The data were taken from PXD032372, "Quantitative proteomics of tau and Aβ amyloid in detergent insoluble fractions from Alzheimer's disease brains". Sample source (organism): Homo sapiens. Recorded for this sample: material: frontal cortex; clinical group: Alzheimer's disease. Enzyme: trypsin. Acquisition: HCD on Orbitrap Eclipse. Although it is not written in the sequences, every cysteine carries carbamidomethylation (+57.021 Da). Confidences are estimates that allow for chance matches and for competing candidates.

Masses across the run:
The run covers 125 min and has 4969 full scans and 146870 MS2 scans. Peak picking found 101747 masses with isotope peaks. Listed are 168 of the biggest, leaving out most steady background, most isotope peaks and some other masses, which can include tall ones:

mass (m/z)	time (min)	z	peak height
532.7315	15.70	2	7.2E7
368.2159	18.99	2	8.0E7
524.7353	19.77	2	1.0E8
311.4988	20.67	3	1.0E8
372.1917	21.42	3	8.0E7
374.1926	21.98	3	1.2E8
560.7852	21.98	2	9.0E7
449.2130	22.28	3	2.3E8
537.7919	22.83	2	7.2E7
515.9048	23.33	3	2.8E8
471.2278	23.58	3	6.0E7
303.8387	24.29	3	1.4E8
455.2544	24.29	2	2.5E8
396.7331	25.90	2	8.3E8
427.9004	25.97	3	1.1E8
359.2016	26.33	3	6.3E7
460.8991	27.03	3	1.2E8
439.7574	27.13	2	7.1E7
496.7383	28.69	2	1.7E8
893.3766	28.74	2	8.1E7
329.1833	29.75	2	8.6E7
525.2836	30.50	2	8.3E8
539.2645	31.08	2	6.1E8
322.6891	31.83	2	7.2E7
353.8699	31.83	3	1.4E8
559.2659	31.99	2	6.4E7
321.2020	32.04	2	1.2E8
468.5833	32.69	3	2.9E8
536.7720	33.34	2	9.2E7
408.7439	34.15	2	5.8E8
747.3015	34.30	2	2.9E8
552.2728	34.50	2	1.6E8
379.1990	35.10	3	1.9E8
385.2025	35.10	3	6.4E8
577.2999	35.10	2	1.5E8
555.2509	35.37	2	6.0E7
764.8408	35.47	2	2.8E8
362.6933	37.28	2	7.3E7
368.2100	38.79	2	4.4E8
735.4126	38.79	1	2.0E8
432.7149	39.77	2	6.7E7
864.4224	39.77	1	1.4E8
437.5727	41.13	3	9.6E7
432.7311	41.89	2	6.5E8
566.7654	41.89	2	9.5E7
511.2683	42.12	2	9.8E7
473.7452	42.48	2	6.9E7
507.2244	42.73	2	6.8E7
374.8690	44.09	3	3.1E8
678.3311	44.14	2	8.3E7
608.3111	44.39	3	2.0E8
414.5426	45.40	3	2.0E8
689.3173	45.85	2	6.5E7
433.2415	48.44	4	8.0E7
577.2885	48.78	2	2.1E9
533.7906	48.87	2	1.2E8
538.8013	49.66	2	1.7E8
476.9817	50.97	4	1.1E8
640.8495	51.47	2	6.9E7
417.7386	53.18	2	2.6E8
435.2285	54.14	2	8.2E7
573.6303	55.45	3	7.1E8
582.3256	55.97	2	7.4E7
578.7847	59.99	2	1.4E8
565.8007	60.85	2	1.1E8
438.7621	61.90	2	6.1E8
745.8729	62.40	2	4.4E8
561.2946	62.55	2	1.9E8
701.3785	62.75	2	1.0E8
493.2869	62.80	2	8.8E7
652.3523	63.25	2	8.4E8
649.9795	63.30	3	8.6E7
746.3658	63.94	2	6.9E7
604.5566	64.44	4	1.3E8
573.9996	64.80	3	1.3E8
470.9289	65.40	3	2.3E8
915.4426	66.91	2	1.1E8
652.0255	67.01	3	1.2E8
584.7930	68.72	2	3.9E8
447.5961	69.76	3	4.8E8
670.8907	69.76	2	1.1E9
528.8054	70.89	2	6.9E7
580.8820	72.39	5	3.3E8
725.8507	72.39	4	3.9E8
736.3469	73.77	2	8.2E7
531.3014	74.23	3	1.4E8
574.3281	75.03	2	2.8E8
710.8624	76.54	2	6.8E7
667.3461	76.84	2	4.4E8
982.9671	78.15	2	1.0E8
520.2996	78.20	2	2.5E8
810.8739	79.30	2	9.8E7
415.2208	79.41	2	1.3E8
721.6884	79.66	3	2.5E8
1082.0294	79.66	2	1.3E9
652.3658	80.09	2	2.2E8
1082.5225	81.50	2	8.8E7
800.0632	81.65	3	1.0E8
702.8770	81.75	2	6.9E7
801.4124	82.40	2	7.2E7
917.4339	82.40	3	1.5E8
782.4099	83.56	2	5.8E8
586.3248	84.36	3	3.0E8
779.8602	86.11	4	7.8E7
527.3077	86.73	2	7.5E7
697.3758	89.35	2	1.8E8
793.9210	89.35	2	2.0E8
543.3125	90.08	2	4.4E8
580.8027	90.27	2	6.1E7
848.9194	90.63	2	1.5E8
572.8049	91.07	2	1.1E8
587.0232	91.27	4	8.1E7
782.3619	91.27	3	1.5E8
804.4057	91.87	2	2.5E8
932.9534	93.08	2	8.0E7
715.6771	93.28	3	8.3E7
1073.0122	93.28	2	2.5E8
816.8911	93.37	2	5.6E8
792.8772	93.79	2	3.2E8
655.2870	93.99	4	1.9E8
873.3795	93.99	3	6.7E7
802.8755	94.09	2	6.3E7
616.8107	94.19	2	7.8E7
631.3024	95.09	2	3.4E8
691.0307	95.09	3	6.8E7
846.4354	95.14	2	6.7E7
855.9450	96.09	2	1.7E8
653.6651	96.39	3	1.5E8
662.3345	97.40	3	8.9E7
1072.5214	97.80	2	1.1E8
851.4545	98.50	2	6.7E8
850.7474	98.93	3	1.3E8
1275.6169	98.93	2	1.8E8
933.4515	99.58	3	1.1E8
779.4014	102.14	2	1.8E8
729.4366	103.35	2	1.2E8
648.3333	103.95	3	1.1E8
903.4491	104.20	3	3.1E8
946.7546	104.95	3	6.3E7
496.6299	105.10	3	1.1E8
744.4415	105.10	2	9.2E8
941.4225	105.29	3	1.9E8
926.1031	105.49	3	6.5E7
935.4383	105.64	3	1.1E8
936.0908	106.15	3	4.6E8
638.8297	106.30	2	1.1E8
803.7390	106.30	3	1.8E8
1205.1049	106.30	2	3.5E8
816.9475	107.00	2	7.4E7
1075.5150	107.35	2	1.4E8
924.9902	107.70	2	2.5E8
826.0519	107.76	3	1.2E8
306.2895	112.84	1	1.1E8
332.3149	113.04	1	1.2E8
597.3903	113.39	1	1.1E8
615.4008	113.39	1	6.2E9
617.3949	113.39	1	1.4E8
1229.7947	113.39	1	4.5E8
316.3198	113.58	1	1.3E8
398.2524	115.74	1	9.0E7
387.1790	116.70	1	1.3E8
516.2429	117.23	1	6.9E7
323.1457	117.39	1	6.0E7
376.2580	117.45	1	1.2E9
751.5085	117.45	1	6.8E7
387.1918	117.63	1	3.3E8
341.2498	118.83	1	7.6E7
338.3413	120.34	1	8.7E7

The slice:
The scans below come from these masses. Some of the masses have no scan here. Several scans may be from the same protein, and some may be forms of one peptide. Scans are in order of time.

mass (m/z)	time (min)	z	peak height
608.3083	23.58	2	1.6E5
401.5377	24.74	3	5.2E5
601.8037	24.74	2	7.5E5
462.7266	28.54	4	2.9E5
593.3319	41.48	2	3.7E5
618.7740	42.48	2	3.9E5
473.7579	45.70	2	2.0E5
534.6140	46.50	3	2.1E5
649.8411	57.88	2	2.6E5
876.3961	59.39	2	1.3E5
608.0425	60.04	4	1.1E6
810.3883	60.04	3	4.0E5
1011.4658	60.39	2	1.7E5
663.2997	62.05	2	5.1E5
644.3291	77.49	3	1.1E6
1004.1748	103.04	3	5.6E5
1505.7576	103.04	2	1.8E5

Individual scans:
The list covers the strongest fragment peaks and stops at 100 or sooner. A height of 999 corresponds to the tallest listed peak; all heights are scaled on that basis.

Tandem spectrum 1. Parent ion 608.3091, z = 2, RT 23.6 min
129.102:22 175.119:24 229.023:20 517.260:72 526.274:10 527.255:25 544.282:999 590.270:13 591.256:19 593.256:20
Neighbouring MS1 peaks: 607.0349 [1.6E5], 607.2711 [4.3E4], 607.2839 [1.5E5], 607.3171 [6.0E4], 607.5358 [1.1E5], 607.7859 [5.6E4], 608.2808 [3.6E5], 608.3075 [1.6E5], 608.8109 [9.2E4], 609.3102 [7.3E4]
Potential peptides: unassigned

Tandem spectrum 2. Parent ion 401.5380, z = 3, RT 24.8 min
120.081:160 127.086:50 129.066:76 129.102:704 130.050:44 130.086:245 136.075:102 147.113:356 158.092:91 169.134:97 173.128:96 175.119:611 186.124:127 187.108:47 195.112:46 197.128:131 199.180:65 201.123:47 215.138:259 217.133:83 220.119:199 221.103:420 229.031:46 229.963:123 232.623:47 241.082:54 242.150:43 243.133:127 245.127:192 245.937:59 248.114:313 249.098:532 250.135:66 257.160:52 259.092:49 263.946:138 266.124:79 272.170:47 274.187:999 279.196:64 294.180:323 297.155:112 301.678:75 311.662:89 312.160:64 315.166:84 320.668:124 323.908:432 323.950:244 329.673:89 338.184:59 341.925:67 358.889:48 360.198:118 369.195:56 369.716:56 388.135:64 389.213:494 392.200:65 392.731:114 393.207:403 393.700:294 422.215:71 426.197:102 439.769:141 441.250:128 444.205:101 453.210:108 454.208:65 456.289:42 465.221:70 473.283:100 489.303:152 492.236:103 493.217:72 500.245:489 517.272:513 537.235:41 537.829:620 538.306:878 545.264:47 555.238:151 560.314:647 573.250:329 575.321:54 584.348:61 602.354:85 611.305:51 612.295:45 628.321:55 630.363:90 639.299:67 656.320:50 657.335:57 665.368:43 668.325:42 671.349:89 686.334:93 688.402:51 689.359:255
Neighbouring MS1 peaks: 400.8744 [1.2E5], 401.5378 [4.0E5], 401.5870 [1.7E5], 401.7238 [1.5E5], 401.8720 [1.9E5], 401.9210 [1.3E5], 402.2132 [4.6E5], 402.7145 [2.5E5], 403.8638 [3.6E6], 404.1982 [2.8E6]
Potential peptides:
  GKEEELQDVR | confident, 99%
Source protein: GRIP1-associated protein 1 (GRIPAP1, Q4V328)
Fragment annotation:
mz,ion
158.092,y_1-NH3
175.119,y_1
186.124,b_2
195.112,y_3++
250.135,y_4-H2O++
257.160,y_2-NH3
274.187,y_2
297.155,b_3-H2O
315.166,b_3
388.135,EEE internal
389.213,y_3
426.197,b_4-H2O
444.205,b_4
500.245,y_4-NH3
517.272,y_4
555.238,b_5-H2O
573.250,b_5
668.325,b_6-H2O
686.334,b_6

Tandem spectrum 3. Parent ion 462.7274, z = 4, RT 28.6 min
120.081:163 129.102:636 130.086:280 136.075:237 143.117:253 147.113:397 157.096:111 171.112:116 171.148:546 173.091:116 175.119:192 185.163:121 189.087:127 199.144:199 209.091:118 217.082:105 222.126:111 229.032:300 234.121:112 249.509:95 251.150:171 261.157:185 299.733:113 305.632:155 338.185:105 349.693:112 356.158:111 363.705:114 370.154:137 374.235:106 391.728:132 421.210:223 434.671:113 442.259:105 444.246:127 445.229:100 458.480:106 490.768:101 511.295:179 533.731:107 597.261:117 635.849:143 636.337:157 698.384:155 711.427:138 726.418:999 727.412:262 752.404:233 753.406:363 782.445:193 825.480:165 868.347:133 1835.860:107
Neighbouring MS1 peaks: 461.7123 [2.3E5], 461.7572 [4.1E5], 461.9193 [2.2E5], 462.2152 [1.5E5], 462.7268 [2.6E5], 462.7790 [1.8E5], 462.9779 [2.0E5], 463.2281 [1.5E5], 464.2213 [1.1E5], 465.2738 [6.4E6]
Potential peptides:
  DKNHDEEPTASIHLNK | confident, 99%
Source protein: La-related protein 6 (LARP6, Q9BRS8)
Fragment annotation:
mz,ion
129.102,y_1-H2O
130.086,y_1-NH3
147.113,y_1
261.157,y_2
305.632,b_5++
338.185,SIH internal
356.158,b_9+++
370.154,b_6++
374.235,y_3
391.728,y_7++
434.671,b_7++
442.259,y_8++
511.295,y_4
533.731,b_9++
711.427,y_6
782.445,y_7
868.347,b_7

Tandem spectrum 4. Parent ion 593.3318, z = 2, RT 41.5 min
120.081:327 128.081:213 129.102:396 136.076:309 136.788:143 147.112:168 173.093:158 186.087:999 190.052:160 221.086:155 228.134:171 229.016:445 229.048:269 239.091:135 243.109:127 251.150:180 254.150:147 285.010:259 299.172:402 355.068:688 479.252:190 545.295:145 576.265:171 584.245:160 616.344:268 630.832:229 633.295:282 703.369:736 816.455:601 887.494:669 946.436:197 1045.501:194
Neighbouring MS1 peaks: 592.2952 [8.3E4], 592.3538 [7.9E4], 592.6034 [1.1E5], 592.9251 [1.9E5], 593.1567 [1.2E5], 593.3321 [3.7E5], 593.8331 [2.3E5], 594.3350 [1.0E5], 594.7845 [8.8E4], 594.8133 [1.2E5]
Potential peptides:
  ANIALSAGNVQK | confident, 99%
Source protein: a variant or close relative of BTB/POZ domain-containing protein 8 (BTBD8, Q5XKL5)
Fragment annotation:
mz,ion
129.102,y_1-H2O
147.112,y_1
186.087,b_2
228.134,NI internal
243.109,AGN internal
299.172,b_3
545.295,y_5
616.344,y_6
703.369,y_7
816.455,y_8
887.494,y_9

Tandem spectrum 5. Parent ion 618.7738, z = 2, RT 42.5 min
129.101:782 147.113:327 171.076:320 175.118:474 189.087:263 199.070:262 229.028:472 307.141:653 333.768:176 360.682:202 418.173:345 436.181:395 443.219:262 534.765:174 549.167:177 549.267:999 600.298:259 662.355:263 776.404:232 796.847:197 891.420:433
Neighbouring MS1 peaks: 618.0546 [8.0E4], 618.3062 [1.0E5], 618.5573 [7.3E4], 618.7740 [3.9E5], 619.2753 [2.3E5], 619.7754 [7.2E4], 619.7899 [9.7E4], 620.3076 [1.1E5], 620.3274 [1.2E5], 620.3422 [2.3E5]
Potential peptides:
  ESEDNILECK | confident, 99%
Source protein: BTB/POZ domain-containing protein 8 (BTBD8, Q5XKL5)
Fragment annotation:
mz,ion
129.101,y_1-H2O
147.113,y_1
189.087,a_2
199.070,b_2-H2O
307.141,y_2
418.173,y_3-H2O
436.181,y_3
549.267,y_4
662.355,y_5
776.404,y_6
891.420,y_7

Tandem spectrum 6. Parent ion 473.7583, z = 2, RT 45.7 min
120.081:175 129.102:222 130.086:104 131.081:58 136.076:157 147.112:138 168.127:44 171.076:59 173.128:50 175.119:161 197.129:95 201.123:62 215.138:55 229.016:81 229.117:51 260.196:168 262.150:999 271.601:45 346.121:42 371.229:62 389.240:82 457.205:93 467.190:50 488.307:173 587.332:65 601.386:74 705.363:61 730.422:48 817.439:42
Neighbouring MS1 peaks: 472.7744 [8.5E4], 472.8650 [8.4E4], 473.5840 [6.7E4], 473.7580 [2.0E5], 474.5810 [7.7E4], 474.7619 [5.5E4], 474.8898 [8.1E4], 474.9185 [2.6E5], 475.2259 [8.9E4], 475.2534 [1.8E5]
Potential peptides:
  ESEIVELK | confident, 99%
Source protein: Syntabulin (SYBU, Q9NX95)
Fragment annotation:
mz,ion
129.102,y_1-H2O
130.086,y_1-NH3
147.112,y_1
260.196,y_2
346.121,b_3
371.229,y_3-H2O
389.240,y_3
488.307,y_4
601.386,y_5
730.422,y_6

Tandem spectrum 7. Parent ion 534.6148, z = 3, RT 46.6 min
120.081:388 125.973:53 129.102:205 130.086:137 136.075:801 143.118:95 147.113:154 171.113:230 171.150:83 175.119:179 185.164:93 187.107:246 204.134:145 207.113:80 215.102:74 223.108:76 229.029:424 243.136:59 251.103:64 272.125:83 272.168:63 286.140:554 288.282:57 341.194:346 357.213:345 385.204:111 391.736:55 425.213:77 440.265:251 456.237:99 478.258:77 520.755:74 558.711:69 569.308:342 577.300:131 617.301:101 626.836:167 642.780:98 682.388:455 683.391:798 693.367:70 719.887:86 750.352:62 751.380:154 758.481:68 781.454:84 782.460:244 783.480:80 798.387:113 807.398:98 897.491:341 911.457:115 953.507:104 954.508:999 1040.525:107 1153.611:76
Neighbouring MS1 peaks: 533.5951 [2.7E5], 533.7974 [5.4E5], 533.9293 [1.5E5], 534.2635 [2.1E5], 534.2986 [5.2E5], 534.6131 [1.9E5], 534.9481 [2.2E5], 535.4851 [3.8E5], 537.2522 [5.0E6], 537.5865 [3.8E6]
Potential peptides:
  YSVVLELNEDHRK | confident, 98%
Source protein: La-related protein 6 (LARP6, Q9BRS8)
Fragment annotation:
mz,ion
129.102,y_1-H2O
130.086,y_1-NH3
136.075,Y immonium
147.113,y_1
223.108,a_2
251.103,b_2
440.265,y_3
456.237,y_7++
520.755,y_8++
577.300,y_9++
626.836,y_10++
719.887,y_12++
798.387,y_6
911.457,y_7
1040.525,y_8
1153.611,y_9

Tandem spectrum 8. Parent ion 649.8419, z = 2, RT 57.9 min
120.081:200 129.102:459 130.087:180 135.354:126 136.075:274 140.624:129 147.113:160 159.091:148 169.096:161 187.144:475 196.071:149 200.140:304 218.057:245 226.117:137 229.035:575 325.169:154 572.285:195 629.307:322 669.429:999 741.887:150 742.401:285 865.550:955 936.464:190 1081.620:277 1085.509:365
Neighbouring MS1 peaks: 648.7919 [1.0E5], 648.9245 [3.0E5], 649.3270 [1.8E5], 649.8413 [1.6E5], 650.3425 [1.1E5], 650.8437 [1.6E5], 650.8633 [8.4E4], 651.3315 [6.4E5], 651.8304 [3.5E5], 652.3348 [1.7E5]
Potential peptides:
  GCSEPVPQAILK | probable, 90%
Source protein: BTB/POZ domain-containing protein 8 (BTBD8, Q5XKL5)
Fragment annotation:
mz,ion
129.102,y_1-H2O
130.087,y_1-NH3
147.113,y_1
218.057,b_2
669.429,y_6
865.550,y_8
1081.620,y_10

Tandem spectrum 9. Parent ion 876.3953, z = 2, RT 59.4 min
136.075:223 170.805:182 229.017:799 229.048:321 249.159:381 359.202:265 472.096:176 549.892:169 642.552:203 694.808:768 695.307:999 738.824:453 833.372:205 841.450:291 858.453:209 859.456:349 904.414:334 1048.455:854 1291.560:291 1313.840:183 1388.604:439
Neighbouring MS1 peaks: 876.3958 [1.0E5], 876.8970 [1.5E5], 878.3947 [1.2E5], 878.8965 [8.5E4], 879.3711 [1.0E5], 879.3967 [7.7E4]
Potential peptides:
  YLSPGWGSASEEEPSR | probable, 90%
Source protein: La-related protein 6 (LARP6, Q9BRS8)
Fragment annotation:
mz,ion
136.075,Y immonium
249.159,a_2
359.202,y_3
694.808,y_13++
695.307,y_13++ M+1
833.372,y_7
904.414,y_8
1048.455,y_10
1291.560,y_12
1388.604,y_13

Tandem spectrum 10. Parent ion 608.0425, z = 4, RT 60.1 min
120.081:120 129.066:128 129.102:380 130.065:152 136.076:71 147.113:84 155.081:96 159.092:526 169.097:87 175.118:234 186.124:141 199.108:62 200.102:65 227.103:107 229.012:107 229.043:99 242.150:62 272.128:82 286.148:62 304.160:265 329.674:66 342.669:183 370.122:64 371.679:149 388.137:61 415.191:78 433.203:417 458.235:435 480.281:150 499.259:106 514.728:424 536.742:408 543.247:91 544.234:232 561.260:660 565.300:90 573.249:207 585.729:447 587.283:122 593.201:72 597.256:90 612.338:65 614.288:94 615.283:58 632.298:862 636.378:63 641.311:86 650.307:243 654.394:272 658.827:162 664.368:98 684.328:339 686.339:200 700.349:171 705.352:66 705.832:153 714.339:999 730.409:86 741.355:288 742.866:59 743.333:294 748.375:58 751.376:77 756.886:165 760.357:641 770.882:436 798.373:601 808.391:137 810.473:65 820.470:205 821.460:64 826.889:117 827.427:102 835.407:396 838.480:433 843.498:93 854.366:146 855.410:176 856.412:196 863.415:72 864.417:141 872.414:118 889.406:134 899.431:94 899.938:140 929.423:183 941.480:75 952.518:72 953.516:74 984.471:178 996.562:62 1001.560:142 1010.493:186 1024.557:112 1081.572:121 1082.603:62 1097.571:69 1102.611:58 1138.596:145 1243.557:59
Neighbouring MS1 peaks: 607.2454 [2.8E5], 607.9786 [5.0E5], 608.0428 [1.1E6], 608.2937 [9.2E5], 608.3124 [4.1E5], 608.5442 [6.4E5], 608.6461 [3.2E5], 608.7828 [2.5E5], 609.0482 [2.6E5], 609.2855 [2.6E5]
Against scan 2, this peptide measures about 1226.55 Da heavier. The peaks in common include that scan's b_2, b_5, b_6 and y_1. Moved by the same mass, divided by the ion's charge: scan 2's y_3++ to 808.391 (y_13++ here).
Potential peptides:
  GKEEELQDVRDQLEQAQEER | confident, 99%
Source protein: GRIP1-associated protein 1 (GRIPAP1, Q4V328)
Fragment annotation:
mz,ion
169.097,b_2-NH3
175.118,y_1
186.124,b_2
200.102,QA internal
242.150,LQ internal
272.128,y_4-H2O++
286.148,y_2-H2O
304.160,y_2
370.122,EEE-H2O internal
371.679,y_6-H2O++
388.137,EEE internal
415.191,y_3-H2O
433.203,y_3
499.259,QDVR internal
543.247,y_4-H2O
544.234,y_4-NH3
561.260,y_4
573.249,b_5
614.288,y_5-H2O
632.298,y_5
641.311,b_11-H2O++
650.307,b_11++
686.339,b_6
705.832,b_12-NH3++
714.339,b_12++
743.333,y_6-NH3
760.357,y_6
770.882,b_13++
808.391,y_13++
826.889,b_14-NH3++
835.407,b_14++
863.415,y_14-H2O++
872.414,y_14++
889.406,y_7
899.431,b_15++
899.938,b_15++ M+1
929.423,b_8
984.471,y_8-H2O
Probable co-eluting peptide: RPLLSSPSWGGPEPEGR/3 at m/z 607.98, with y_4 458.235, b_6 654.394, y_6 684.328, y_7 741.355, y_8 798.373, b_8 838.480, b_9 1024.557, b_10 1081.572, b_11 1138.596

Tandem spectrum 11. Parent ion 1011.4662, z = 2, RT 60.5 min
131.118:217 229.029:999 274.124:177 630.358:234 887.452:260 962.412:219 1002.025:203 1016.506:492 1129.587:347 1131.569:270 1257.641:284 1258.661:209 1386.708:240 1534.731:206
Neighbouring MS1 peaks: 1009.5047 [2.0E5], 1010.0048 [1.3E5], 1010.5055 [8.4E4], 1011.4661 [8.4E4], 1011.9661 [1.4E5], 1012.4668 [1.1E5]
Potential peptides:
  LCSQM[Oxidation]EQLEQENQQLK | probable, 90%
Source protein: GRIP1-associated protein 1 (GRIPAP1, Q4V328)
Fragment annotation:
mz,ion
274.124,b_2
630.358,y_5
887.452,y_7
1016.506,y_8
1129.587,y_9
1257.641,y_10
1386.708,y_11

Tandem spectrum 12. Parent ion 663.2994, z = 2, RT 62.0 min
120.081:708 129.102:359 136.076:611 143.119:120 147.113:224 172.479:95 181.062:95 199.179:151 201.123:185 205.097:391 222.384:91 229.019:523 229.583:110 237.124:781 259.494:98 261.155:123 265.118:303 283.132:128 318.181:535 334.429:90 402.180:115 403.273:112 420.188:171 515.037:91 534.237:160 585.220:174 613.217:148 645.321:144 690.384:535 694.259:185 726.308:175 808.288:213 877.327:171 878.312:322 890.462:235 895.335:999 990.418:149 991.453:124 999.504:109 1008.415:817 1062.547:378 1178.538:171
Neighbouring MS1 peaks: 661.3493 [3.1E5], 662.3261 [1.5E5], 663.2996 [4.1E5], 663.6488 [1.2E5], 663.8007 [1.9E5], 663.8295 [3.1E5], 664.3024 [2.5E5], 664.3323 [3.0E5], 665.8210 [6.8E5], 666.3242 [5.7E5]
Potential peptides:
  FGILSNCNHTY | confident, 99%
Source protein: E3 ubiquitin-protein ligase makorin-2 (MKRN2, Q9H000) (or a close relative)
Fragment annotation:
mz,ion
120.081,F immonium
136.076,Y immonium
201.123,LS internal
205.097,b_2
265.118,y_2-H2O
283.132,y_2
318.181,b_3
402.180,y_3-H2O
420.188,y_3
534.237,y_4
694.259,y_5
808.288,y_6
877.327,y_7-H2O
878.312,y_7-NH3
895.335,y_7
990.418,y_8-H2O
1008.415,y_8
1178.538,y_10

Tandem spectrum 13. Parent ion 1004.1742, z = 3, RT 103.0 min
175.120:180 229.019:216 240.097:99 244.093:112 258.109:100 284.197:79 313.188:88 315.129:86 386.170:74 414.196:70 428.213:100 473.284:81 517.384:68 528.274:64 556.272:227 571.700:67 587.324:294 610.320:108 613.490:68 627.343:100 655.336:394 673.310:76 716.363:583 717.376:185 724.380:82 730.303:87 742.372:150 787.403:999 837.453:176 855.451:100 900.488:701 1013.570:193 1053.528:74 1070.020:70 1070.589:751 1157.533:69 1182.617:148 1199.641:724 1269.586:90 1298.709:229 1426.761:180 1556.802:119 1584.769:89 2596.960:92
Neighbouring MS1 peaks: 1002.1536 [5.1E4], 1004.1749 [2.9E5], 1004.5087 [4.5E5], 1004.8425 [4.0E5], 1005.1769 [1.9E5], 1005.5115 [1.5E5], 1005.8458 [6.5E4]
Potential peptides:
  ALQDQVSIQSADAQEQVEGLLAENNALR | confident, 99%
Source protein: GRIP1-associated protein 1 (GRIPAP1, Q4V328)
Fragment annotation:
mz,ion
175.120,y_1
240.097,QE-H2O internal
244.093,QD internal
258.109,QE internal
284.197,GLL internal
313.188,b_3
315.129,DAQ internal
414.196,QVEG internal
428.213,b_4
473.284,y_4
528.274,a_5
556.272,b_5
587.324,y_5
627.343,a_6
655.336,b_6
716.363,y_6
742.372,b_7
787.403,y_7
837.453,b_8-H2O
855.451,b_8
900.488,y_8
1013.570,y_9
1053.528,b_10-NH3
1070.020,y_20-NH3++
1070.589,y_10
1182.617,y_11-NH3
1199.641,y_11
1298.709,y_12
1426.761,y_13
1584.769,b_15

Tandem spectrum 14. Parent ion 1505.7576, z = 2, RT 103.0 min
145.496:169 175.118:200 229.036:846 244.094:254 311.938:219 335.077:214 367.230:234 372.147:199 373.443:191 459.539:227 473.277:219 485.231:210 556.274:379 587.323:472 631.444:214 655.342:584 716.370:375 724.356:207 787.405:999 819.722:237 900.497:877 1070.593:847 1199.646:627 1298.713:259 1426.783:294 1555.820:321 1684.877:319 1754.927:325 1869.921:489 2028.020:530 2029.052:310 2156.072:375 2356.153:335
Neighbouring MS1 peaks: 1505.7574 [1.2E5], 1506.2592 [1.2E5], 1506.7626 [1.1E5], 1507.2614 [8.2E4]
The same neutral mass as scan 13, in a different charge state and at about the same time. Shared peaks include scan 13's y_5, y_6, y_7, y_8, y_10, y_11, y_12 and y_13.
Potential peptides:
  ALQDQVSIQSADAQEQVEGLLAENNALR | confident, 99%
Source protein: GRIP1-associated protein 1 (GRIPAP1, Q4V328)
Fragment annotation:
mz,ion
175.118,y_1
244.094,QD internal
473.277,y_4
556.274,b_5
587.323,y_5
655.342,b_6
716.370,y_6
724.356,b_7-H2O
787.405,y_7
900.497,y_8
1070.593,y_10
1199.646,y_11
1298.713,y_12
1426.783,y_13
1555.820,y_14
1754.927,y_16
1869.921,y_17
2028.020,y_19
2156.072,y_20
2356.153,y_22

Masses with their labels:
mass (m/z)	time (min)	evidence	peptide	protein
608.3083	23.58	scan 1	unlabelled	-
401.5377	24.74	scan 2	GKEEELQDVR	GRIPAP1
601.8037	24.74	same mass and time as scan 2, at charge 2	GKEEELQDVR	GRIPAP1
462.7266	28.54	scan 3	DKNHDEEPTASIHLNK	LARP6
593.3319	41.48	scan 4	ANIALSAGNVQK	a variant or close relative of BTBD8
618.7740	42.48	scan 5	ESEDNILECK	BTBD8
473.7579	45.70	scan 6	ESEIVELK	SYBU
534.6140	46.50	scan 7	YSVVLELNEDHRK	LARP6
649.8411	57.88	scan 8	GCSEPVPQAILK	BTBD8
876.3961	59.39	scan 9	YLSPGWGSASEEEPSR	LARP6
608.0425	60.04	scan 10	GKEEELQDVRDQLEQAQEER	GRIPAP1
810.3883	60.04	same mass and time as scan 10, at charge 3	GKEEELQDVRDQLEQAQEER	GRIPAP1
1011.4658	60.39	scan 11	LCSQM[Oxidation]EQLEQENQQLK	GRIPAP1
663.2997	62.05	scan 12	FGILSNCNHTY	MKRN2 (or a close relative)
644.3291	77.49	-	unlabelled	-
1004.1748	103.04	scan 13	ALQDQVSIQSADAQEQVEGLLAENNALR	GRIPAP1
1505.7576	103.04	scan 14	ALQDQVSIQSADAQEQVEGLLAENNALR	GRIPAP1

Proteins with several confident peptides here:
- Scans 2, 10, 11, 13 and 14: 4 peptides of GRIP1-associated protein 1 (GRIPAP1, Q4V328). These scans cover residues 103-118, 312-339 and 560-579 of its 841 residues.
- Scans 3, 7 and 9: 3 peptides of La-related protein 6 (LARP6, Q9BRS8). These scans cover residues 49-64, 154-166 and 303-318 of its 491 residues.
- Scans 4, 5 and 8: 3 peptides of BTB/POZ domain-containing protein 8 (BTBD8, Q5XKL5) or of its close relatives.